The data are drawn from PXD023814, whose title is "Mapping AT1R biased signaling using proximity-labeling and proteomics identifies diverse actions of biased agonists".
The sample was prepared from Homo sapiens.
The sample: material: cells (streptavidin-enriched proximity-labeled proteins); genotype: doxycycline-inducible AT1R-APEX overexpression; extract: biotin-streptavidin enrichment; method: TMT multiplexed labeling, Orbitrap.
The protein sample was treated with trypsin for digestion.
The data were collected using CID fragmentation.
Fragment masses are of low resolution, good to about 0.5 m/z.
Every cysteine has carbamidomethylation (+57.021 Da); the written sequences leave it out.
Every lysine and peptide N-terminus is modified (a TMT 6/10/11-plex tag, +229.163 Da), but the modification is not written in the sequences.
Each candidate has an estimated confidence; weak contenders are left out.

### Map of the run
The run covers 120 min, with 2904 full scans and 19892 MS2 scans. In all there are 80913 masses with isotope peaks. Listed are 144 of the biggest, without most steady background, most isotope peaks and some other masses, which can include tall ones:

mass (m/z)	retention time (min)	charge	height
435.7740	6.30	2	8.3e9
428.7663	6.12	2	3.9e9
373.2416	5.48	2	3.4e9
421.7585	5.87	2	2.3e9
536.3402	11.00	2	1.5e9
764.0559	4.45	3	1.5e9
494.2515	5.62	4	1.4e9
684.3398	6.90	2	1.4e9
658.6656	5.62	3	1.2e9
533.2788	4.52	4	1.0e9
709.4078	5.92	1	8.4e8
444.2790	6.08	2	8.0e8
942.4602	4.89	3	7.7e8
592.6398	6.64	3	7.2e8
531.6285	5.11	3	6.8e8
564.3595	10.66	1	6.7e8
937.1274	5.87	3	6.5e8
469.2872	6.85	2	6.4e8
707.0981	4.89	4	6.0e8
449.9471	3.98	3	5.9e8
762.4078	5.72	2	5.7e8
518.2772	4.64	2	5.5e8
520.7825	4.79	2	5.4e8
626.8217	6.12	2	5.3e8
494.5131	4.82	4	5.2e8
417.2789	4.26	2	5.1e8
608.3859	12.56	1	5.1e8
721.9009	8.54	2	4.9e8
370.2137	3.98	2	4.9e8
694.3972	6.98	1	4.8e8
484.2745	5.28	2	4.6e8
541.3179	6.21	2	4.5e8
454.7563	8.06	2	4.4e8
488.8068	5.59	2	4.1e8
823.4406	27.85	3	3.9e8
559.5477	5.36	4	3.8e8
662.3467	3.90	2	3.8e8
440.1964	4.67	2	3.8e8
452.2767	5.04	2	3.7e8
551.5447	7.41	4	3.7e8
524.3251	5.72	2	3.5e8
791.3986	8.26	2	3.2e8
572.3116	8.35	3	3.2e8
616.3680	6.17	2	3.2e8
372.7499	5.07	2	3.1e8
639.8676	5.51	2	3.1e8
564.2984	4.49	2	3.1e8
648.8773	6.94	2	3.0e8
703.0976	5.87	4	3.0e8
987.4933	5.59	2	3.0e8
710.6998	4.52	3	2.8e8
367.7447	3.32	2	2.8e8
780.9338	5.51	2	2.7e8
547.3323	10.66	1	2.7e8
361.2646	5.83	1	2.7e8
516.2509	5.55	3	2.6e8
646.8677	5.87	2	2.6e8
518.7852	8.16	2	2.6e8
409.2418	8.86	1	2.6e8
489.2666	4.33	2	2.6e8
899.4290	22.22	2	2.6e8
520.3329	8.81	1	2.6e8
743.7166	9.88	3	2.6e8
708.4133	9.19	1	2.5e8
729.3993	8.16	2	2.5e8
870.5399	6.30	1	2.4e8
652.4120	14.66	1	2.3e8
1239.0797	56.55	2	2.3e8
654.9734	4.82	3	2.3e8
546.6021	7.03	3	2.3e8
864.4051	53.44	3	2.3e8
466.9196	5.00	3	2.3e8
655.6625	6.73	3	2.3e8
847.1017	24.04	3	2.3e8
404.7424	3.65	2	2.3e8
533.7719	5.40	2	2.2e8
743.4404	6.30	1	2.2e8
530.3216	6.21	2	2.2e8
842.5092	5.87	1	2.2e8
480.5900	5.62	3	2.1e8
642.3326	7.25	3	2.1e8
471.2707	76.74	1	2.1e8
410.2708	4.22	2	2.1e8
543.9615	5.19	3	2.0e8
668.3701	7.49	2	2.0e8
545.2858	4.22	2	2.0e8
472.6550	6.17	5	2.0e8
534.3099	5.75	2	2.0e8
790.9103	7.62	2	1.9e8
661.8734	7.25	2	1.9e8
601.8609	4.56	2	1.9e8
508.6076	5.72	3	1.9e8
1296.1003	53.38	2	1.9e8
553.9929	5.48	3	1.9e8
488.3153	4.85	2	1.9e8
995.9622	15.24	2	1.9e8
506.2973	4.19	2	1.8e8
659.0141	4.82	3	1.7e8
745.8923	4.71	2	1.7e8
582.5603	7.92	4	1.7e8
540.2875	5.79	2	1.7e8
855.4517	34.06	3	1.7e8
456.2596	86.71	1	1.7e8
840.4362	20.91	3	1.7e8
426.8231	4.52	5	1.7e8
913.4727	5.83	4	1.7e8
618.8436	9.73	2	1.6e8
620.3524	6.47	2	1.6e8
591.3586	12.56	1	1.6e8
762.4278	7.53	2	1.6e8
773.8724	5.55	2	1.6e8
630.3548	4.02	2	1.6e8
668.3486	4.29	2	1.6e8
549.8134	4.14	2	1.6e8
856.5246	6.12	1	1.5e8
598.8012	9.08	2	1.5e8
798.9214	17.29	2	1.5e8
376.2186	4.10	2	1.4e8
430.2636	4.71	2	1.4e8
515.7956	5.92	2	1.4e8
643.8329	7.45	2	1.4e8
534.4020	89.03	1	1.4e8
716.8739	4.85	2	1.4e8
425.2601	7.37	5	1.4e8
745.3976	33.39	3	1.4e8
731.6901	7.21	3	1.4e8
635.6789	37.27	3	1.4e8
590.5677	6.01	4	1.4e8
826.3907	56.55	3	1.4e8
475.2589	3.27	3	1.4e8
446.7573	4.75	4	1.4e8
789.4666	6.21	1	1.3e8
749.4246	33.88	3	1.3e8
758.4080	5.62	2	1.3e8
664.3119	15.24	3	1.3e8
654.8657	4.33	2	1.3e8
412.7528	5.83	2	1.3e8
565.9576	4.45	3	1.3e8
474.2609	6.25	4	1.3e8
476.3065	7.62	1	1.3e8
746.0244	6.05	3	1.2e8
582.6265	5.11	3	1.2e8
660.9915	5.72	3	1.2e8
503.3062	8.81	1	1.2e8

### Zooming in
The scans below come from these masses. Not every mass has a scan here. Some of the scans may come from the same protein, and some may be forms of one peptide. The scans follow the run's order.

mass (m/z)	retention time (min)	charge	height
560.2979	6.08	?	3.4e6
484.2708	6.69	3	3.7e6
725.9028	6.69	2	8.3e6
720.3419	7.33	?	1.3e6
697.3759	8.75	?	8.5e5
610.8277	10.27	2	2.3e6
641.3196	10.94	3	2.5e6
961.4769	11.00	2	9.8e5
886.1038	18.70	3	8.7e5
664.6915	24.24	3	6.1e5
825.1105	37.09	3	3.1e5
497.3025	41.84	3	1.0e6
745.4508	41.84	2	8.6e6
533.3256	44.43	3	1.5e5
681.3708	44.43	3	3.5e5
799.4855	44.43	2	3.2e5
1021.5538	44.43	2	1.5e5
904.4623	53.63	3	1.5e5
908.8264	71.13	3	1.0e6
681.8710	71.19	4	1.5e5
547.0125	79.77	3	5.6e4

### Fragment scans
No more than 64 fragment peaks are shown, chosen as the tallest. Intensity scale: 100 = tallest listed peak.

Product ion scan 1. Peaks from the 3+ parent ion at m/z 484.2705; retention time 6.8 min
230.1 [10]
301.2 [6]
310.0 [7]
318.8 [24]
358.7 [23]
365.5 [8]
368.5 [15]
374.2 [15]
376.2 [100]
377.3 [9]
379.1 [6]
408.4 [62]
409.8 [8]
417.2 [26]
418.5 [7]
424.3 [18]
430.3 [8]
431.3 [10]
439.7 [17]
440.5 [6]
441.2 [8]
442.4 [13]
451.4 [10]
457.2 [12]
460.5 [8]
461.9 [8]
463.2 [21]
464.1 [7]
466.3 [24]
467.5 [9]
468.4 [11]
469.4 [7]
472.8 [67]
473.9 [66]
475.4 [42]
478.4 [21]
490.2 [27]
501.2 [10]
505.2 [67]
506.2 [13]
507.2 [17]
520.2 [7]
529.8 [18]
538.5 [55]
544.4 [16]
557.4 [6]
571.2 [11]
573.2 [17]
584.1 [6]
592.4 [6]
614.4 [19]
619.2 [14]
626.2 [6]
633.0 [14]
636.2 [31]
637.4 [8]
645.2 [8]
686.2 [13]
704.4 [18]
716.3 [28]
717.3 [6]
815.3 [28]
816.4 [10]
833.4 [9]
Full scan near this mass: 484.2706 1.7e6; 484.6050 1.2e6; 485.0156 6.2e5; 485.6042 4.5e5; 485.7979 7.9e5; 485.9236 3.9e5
ID: TDQAAVMEK
Match confidence: very strong
Other possibilities: none
Peak identities:
| m/z | ion |
|---|---|
| 376.2 | y1 |
| 505.2 | y2 |
| 636.2 | y3 |
| 318.8 | y3^2 |
| 645.2 | b4 |
| 716.3 | b5 |
| 358.7 | b5^2 |
| 815.3 | b6 |
| 408.4 | b6^2 |
| 538.5 | b8^2 |
| 619.2 | y3-17 |
| 430.3 | y6-18^2 |
| 478.4 | parent-18^3 |
| 377.3 | y1 isotope |
| 506.2 | y2 isotope |
| 637.4 | y3 isotope |
| 816.4 | b6 isotope |

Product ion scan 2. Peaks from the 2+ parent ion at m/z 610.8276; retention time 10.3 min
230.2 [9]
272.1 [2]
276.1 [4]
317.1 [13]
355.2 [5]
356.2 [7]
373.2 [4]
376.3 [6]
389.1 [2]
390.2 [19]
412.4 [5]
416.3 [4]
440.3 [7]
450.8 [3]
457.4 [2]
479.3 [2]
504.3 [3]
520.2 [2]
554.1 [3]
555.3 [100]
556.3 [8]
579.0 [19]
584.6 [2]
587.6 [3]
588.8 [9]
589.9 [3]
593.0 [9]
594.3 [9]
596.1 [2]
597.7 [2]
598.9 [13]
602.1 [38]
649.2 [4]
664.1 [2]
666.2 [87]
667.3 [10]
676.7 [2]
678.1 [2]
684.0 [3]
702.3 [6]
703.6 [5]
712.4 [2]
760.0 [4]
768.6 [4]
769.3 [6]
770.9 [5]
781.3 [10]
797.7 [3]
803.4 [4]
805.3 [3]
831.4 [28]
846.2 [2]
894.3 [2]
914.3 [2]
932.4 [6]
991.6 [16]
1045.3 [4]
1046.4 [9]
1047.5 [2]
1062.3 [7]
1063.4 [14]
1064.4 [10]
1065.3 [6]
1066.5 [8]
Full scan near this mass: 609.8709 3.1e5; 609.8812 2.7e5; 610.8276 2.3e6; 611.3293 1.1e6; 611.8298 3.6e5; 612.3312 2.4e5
ID: PIDFETNR
Match confidence: strong
Other possibilities: none
Peak identities:
| m/z | ion |
|---|---|
| 390.2 | y3 |
| 666.2 | y5 |
| 781.3 | y6 |
| 894.3 | y7 |
| 440.3 | b2 |
| 555.3 | b3 |
| 702.3 | b4 |
| 831.4 | b5 |
| 932.4 | b6 |
| 1046.4 | b7 |
| 272.1 | y2-17 |
| 373.2 | y3-17 |
| 649.2 | y5-17 |
| 412.4 | a2 |
| 803.4 | a5 |
| 602.1 | parent-18^2 |
| 556.3 | b3 isotope |
| 667.3 | y5 isotope |
| 1047.5 | b7 isotope |

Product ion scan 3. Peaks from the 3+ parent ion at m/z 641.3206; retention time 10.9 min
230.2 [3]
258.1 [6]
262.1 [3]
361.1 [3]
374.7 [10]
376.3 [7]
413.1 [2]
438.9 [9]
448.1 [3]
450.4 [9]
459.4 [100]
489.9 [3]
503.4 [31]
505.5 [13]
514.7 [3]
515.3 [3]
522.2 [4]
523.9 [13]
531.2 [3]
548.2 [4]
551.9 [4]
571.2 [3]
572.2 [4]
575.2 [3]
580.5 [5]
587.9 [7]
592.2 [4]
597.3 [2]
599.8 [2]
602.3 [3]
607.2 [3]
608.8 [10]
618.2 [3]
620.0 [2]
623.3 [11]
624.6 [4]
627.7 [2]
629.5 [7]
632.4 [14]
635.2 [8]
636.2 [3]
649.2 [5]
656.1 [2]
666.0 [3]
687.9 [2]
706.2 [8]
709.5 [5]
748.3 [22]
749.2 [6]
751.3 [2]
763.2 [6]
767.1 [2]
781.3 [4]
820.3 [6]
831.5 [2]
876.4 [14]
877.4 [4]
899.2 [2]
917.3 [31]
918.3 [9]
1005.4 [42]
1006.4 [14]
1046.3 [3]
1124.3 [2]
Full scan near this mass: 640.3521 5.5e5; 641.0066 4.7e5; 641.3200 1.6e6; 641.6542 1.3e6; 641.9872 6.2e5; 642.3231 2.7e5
ID: YELLQEPGGGGSGGESR
Match confidence: very strong
Other possibilities: none
Peak identities:
| m/z | ion |
|---|---|
| 262.1 | y2 |
| 448.1 | y4 |
| 592.2 | y6 |
| 649.2 | y7 |
| 706.2 | y8 |
| 763.2 | y9 |
| 820.3 | y10 |
| 917.3 | y11 |
| 459.4 | y11^2 |
| 1046.3 | y12 |
| 523.9 | y12^2 |
| 522.2 | b2 |
| 748.3 | b4 |
| 374.7 | b4^2 |
| 876.4 | b5 |
| 438.9 | b5^2 |
| 1005.4 | b6 |
| 503.4 | b6^2 |
| 608.8 | b9^2 |
| 571.2 | b8-18^2 |
| 607.2 | a3 |
| 450.4 | y11-18^2 or y11-17^2 |
| 749.2 | b4 isotope |
| 877.4 | b5 isotope |
| 918.3 | y11 isotope |
| 1006.4 | b6 isotope |

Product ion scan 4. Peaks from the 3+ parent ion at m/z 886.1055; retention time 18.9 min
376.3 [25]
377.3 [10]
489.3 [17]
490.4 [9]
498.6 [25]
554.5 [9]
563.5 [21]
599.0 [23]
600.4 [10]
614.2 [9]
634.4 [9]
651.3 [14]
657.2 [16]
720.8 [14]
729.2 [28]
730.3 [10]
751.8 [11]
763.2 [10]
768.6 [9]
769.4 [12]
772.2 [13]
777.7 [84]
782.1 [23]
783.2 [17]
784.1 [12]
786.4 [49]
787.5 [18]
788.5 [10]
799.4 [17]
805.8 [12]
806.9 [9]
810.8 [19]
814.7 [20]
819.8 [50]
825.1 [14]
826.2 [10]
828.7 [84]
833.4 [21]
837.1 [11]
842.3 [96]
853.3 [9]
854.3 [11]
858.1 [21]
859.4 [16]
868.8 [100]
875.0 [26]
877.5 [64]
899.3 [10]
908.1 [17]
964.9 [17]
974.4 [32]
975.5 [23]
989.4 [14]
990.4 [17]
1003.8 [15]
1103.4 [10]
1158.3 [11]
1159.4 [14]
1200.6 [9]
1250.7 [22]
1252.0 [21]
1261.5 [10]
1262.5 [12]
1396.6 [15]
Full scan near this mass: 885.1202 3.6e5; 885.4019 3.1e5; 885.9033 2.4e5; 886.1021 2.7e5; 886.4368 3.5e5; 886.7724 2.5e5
ID: NQQEIPSYLNDEPPEGSMK with a sodium ion in place of a proton (+21.982 Da); the site is not settled
Match confidence: strong
Other possibilities: none
Peak identities:
| m/z | ion |
|---|---|
| 376.3 | y1 |
| 651.3 | y4 |
| 877.5 | y6 |
| 974.4 | y7 |
| 1103.4 | y8 |
| 908.1 | y14^2 |
| 729.2 | b4 |
| 777.7 | b11^2 |
| 1003.8 | b15^2 |
| 489.3 | y2-18 |
| 634.4 | y4-17 |
| 842.3 | b5 or b12^2 |
| 859.4 | y13^2 or y6-18 |
| 730.3 | b4 isotope |
| 975.5 | y7 isotope |

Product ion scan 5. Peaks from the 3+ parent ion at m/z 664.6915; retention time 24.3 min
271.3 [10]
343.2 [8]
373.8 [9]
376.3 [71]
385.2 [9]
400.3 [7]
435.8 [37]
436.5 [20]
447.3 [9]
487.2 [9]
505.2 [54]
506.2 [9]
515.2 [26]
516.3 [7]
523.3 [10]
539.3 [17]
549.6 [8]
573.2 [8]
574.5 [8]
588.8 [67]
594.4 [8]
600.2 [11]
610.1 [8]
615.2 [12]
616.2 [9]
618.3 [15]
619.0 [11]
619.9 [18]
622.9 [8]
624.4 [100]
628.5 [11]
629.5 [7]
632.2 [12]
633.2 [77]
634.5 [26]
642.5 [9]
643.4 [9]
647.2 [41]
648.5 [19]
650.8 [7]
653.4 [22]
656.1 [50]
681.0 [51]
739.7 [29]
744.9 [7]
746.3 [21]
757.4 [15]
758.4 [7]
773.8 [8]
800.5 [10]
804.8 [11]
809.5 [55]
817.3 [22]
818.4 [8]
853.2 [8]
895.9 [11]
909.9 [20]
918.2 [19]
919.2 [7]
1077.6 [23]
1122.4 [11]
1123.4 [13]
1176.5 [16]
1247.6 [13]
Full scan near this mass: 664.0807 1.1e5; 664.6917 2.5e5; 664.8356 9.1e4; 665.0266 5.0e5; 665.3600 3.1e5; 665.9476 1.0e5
ID: GLDIESYDSLERPLR
Match confidence: strong
Other possibilities: none
Peak identities:
| m/z | ion |
|---|---|
| 385.2 | y3 |
| 435.8 | y7^2 |
| 618.3 | y10^2 |
| 739.7 | y12^2 |
| 400.3 | b2 |
| 515.2 | b3 |
| 628.5 | b4 |
| 757.4 | b5 |
| 1122.4 | b8 |
| 804.8 | b12^2 |
| 853.2 | b13^2 |
| 909.9 | b14^2 |
| 523.3 | y4-18 |
| 487.2 | a3 |
| 271.3 | y4^2 or y2-17 |
| 516.3 | b3 isotope |
| 758.4 | b5 isotope |

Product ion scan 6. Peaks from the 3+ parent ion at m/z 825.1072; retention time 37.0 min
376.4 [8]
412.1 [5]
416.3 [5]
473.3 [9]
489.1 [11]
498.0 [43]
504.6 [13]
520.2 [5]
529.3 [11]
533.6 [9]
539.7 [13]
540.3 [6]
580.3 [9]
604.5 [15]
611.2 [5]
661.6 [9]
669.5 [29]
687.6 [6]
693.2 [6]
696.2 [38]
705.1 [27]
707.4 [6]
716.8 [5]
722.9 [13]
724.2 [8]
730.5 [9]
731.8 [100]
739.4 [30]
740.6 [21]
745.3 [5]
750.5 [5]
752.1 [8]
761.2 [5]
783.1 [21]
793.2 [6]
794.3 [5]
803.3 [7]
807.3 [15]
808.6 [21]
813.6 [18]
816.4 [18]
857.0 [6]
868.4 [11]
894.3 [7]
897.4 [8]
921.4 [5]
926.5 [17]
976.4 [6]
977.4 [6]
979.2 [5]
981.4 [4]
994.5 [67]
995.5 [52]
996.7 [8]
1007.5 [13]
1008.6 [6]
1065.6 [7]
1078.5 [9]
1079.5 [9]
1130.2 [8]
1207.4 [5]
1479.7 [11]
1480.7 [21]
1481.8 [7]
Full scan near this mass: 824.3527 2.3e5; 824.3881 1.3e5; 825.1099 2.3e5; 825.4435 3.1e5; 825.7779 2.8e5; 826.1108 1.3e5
ID: SVYEADLAENSAPGTPILQLR
Match confidence: very strong
Other possibilities: none
Peak identities:
| m/z | ion |
|---|---|
| 529.3 | y4 |
| 739.4 | y6 |
| 897.4 | y8 |
| 994.5 | y9 |
| 498.0 | y9^2 |
| 1065.6 | y10 |
| 533.6 | y10^2 |
| 1079.5 | y20^2 |
| 894.3 | b6 |
| 1007.5 | b7 |
| 1078.5 | b8 |
| 1207.4 | b9 |
| 661.6 | b10^2 |
| 705.1 | b11^2 |
| 1479.7 | b12 |
| 868.4 | b15^2 |
| 696.2 | b11-18^2 |
| 731.8 | b12-18^2 |
| 808.6 | b14-18^2 |
| 995.5 | y9 isotope |
| 1008.6 | b7 isotope |

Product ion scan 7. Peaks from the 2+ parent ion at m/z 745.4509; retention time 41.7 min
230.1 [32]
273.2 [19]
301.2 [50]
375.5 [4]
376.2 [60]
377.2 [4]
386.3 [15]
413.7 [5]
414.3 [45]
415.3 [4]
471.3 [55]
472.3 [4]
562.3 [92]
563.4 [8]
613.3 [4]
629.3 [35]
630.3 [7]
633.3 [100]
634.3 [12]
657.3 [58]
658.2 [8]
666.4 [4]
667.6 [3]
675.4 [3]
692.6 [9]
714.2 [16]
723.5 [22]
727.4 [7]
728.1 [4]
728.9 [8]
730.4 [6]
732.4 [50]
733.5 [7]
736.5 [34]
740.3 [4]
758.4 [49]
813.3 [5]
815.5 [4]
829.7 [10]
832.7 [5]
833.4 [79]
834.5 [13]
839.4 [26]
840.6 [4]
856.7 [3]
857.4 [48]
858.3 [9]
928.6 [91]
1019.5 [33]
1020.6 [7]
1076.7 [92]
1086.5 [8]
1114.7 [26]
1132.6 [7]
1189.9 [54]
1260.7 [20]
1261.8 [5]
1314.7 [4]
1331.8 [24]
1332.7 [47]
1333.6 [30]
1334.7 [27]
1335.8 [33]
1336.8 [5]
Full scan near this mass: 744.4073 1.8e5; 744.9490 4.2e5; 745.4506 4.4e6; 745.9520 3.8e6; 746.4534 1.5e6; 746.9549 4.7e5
ID: ALGWTVAWK
Match confidence: very strong
Other possibilities: none
Peak identities:
| m/z | ion |
|---|---|
| 376.2 | y1 |
| 562.3 | y2 |
| 633.3 | y3 |
| 732.4 | y4 |
| 833.4 | y5 |
| 1019.5 | y6 |
| 1076.7 | y7 |
| 1189.9 | y8 |
| 301.2 | b1 |
| 414.3 | b2 |
| 471.3 | b3 |
| 657.3 | b4 |
| 758.4 | b5 |
| 857.4 | b6 |
| 928.6 | b7 |
| 1114.7 | b8 |
| 815.5 | y5-18 |
| 740.3 | b5-18 |
| 839.4 | b6-18 |
| 273.2 | a1 |
| 386.3 | a2 |
| 730.4 | a5 |
| 1086.5 | a8 |
| 736.5 | parent-18^2 |
| 377.2 | y1 isotope |
| 415.3 | b2 isotope |
| 472.3 | b3 isotope |
| 563.4 | y2 isotope |
| 634.3 | y3 isotope |
| 658.2 | b4 isotope |
| 733.5 | y4 isotope |
| 834.5 | y5 isotope |
| 840.6 | b6-18 isotope |
| 858.3 | b6 isotope |
| 1020.6 | y6 isotope |

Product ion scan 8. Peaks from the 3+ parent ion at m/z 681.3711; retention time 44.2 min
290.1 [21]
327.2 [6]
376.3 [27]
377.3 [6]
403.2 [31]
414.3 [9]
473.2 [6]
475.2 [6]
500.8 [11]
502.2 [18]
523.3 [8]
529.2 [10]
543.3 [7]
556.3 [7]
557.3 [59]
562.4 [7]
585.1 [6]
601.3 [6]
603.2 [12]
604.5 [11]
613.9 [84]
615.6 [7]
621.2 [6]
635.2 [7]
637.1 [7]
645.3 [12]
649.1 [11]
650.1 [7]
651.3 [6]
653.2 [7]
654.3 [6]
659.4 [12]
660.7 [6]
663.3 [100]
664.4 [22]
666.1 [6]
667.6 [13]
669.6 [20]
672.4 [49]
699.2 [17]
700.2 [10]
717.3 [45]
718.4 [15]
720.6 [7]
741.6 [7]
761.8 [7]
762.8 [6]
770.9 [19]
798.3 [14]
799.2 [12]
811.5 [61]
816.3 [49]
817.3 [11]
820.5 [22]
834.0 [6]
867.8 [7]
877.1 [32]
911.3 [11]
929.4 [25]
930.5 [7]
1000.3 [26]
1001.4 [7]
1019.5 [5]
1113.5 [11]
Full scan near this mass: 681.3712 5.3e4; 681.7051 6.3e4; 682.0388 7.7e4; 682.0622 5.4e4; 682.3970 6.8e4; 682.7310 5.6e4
ID: AIDPDSGDILVNTVLDR
Match confidence: very strong
Other possibilities: none
Peak identities:
| m/z | ion |
|---|---|
| 290.1 | y2 |
| 403.2 | y3 |
| 502.2 | y4 |
| 603.2 | y5 |
| 717.3 | y6 |
| 816.3 | y7 |
| 929.4 | y8 |
| 529.2 | b3 |
| 1000.3 | b8 |
| 500.8 | b8^2 |
| 1113.5 | b9 |
| 557.3 | b9^2 |
| 613.9 | b10^2 |
| 663.3 | b11^2 |
| 770.9 | b13^2 |
| 820.5 | b14^2 |
| 877.1 | b15^2 |
| 699.2 | y6-18 |
| 798.3 | y7-18 |
| 761.8 | b13-18^2 |
| 811.5 | b14-18^2 |
| 718.4 | y6 isotope |
| 817.3 | y7 isotope |
| 930.5 | y8 isotope |
| 1001.4 | b8 isotope |

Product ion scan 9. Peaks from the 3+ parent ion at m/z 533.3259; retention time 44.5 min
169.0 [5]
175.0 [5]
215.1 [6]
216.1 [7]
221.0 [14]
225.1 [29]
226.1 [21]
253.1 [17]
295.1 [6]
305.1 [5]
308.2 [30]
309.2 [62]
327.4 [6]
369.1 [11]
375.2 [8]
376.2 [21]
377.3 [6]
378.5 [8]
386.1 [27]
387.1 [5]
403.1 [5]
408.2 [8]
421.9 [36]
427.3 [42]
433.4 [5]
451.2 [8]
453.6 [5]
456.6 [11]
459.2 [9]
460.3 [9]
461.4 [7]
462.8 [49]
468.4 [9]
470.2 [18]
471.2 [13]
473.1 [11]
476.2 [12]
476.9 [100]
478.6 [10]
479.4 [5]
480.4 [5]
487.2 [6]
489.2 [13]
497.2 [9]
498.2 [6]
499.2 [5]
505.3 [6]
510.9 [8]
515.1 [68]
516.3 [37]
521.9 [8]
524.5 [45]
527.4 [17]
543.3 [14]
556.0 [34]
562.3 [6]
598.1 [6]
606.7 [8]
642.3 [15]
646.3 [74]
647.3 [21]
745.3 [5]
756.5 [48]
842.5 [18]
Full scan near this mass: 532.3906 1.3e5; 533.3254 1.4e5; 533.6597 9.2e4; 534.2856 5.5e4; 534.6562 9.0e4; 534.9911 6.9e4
ID: SLLVNPVLFPNR
Match confidence: very strong
Other possibilities: none
Peak identities:
| m/z | ion |
|---|---|
| 175.0 | y1 |
| 386.1 | y3 |
| 646.3 | y5 |
| 745.3 | y6 |
| 842.5 | y7 |
| 421.9 | y7^2 |
| 478.6 | y8^2 |
| 543.3 | b3 |
| 642.3 | b4 |
| 756.5 | b5 |
| 427.3 | b6^2 |
| 476.9 | b7^2 |
| 606.7 | b9^2 |
| 369.1 | y3-17 |
| 524.5 | b8-18^2 |
| 527.4 | parent-18^3 |
| 387.1 | y3 isotope |
| 647.3 | y5 isotope |

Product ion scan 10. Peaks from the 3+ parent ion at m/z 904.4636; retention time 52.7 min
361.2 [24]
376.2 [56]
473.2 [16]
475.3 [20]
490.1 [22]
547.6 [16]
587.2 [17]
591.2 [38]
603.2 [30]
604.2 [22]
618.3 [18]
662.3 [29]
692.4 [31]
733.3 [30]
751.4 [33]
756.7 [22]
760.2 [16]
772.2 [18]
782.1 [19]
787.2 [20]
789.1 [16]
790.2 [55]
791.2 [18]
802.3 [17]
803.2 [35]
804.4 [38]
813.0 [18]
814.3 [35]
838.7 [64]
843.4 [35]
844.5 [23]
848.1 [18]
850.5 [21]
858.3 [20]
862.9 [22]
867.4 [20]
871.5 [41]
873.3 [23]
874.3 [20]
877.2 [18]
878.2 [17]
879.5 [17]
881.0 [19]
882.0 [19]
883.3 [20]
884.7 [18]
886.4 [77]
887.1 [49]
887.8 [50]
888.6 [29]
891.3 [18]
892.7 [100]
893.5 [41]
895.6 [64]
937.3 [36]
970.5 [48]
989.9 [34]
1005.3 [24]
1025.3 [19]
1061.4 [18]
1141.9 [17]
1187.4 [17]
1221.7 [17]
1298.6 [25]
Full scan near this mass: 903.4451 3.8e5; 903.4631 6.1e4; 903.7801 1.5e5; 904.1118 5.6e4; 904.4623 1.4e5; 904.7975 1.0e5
ID: AADLDVGVN[Deamidated]GQIEYVFGAATESVR
Match confidence: moderate
Other possibilities: AADLDVGVNGQ[Deamidated]IEYVFGAATESVR (very weak)
Peak identities for the first candidate:
| m/z | ion |
|---|---|
| 361.2 | y3 |
| 490.1 | y4 |
| 591.2 | y5 |
| 662.3 | y6 |
| 733.3 | y7 |
| 790.2 | y8 |
| 937.3 | y9 |
| 970.5 | b8 |
| 692.4 | b12^2 |
| 756.7 | b13^2 |
| 838.7 | b14^2 |
| 887.8 | b15^2 |
| 989.9 | b17^2 |
| 1025.3 | b18^2 |
| 1061.4 | b19^2 |
| 814.3 | b6 or y15^2 |
| 871.5 | y16^2 or b7 |
| 791.2 | y8 isotope |

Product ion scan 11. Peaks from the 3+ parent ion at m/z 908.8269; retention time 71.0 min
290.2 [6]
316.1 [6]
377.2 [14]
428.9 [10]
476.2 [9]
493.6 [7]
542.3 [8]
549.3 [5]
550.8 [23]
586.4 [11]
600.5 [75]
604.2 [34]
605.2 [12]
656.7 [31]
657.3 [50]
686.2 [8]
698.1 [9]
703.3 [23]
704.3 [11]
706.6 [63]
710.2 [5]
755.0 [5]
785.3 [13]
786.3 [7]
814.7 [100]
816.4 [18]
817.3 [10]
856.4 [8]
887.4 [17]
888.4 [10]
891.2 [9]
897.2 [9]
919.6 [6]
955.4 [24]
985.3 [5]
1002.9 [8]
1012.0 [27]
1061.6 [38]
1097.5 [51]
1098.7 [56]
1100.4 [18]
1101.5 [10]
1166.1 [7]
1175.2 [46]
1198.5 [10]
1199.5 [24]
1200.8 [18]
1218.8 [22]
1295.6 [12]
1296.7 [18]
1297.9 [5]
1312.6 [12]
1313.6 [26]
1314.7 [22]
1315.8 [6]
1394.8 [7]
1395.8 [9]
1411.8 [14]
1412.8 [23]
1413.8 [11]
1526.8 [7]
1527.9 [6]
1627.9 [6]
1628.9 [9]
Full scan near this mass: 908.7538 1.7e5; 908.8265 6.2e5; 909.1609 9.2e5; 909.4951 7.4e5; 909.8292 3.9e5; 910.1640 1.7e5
ID: DGVANVAEDVLVDTPIALVQVSDR
Match confidence: very strong
Other possibilities: none
Peak identities:
| m/z | ion |
|---|---|
| 290.2 | y2 |
| 377.2 | y3 |
| 476.2 | y4 |
| 604.2 | y5 |
| 703.3 | y6 |
| 816.4 | y7 |
| 887.4 | y8 |
| 1097.5 | y10 |
| 549.3 | y10^2 |
| 1198.5 | y11 |
| 1313.6 | y12 |
| 657.3 | y12^2 |
| 1412.8 | y13 |
| 785.3 | b6 |
| 856.4 | b7 |
| 985.3 | b8 |
| 1100.4 | b9 |
| 550.8 | b9^2 |
| 1199.5 | b10 |
| 1312.6 | b11 |
| 1411.8 | b12 |
| 1526.8 | b13 |
| 1627.9 | b14 |
| 814.7 | b14^2 |
| 919.6 | b16^2 |
| 955.4 | b17^2 |
| 686.2 | b5 or y6-17 |
| 706.6 | b12^2 or y13^2 |
| 1295.6 | b11-17 or y12-18 |
| 605.2 | y5 isotope |
| 704.3 | y6 isotope |
| 786.3 | b6 isotope |
| 817.3 | y7 isotope |
| 888.4 | y8 isotope |
| 1101.5 | b9 isotope |
| 1314.7 | y12 isotope |
| 1413.8 | y13 isotope |
| 1527.9 | b13 isotope |

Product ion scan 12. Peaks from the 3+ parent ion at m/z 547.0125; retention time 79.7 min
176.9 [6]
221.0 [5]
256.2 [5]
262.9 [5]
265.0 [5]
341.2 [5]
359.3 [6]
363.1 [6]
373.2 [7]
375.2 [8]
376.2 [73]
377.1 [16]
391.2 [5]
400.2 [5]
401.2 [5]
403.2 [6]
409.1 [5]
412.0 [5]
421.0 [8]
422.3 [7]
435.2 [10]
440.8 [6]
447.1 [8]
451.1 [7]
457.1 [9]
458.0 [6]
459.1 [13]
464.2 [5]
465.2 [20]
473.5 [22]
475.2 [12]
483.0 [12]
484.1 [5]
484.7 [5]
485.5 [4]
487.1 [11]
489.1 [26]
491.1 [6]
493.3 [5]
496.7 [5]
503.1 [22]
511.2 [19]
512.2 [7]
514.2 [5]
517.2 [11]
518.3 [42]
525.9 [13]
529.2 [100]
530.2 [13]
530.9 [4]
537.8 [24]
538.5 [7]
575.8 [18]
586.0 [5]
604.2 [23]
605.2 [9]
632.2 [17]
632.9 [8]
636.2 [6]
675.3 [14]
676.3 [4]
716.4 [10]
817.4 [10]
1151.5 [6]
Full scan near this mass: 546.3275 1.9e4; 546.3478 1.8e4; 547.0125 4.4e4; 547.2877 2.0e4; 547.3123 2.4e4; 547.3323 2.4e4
ID: FLLLTFADLK
Match confidence: very strong
Other possibilities: none
Peak identities:
| m/z | ion |
|---|---|
| 376.2 | y1 |
| 489.1 | y2 |
| 604.2 | y3 |
| 675.3 | y4 |
| 716.4 | b4 |
| 817.4 | b5 |
| 409.1 | b5^2 |
| 483.0 | b6^2 |
| 518.3 | b7^2 |
| 632.9 | b9^2 |
| 400.2 | b5-18^2 |
| 575.8 | b8^2 or y8^2 |
| 605.2 | y3 isotope |
| 676.3 | y4 isotope |

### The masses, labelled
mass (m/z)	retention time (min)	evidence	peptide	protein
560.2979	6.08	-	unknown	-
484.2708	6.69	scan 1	TDQAAVMEK	PEAK1
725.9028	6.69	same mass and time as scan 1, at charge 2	TDQAAVMEK	PEAK1
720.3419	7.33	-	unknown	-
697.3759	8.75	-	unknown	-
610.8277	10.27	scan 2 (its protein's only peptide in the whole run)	PIDFETNR	CDH2 (rests on one peptide)
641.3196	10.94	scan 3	YELLQEPGGGGSGGESR	PCDH7
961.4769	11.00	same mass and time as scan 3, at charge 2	YELLQEPGGGGSGGESR	PCDH7
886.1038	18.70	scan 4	NQQEIPSYLNDEPPEGSMK with a sodium ion in place of a proton (+21.982 Da); the site is not settled	TMEM263
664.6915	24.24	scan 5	GLDIESYDSLERPLR	PEAK1
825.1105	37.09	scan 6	SVYEADLAENSAPGTPILQLR	PCDH7
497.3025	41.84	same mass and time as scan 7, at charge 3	ALGWTVAWK	Streptavidin (P22629) of Streptomyces avidinii, a contaminant
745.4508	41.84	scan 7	ALGWTVAWK	Streptavidin (P22629) of Streptomyces avidinii, a contaminant
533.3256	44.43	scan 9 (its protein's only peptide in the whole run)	SLLVNPVLFPNR	TMEM70 (rests on one peptide)
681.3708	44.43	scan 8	AIDPDSGDILVNTVLDR	PCDH7
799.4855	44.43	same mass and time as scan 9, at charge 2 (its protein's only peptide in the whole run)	SLLVNPVLFPNR	TMEM70 (rests on one peptide)
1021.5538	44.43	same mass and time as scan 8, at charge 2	AIDPDSGDILVNTVLDR	PCDH7
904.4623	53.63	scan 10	AADLDVGVN[Deamidated]GQIEYVFGAATESVR (uncertain)	PCDH7
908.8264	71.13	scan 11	DGVANVAEDVLVDTPIALVQVSDR	PCDH7
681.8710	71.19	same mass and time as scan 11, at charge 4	DGVANVAEDVLVDTPIALVQVSDR	PCDH7
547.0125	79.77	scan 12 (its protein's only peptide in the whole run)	FLLLTFADLK	ATG7 (rests on one peptide)

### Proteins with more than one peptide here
- Scans 1 and 5: 2 peptides of Inactive tyrosine-protein kinase PEAK1 (PEAK1, Q9H792). These scans cover residues 1009-1017 and 1209-1223 of its 1746 residues.
- Scans 3, 6, 8, 10 and 11: 5 peptides of Protocadherin-7 (PCDH7, O60245). These scans cover residues 180-196, 311-355, 427-450 and 583-599 of its 1069 residues.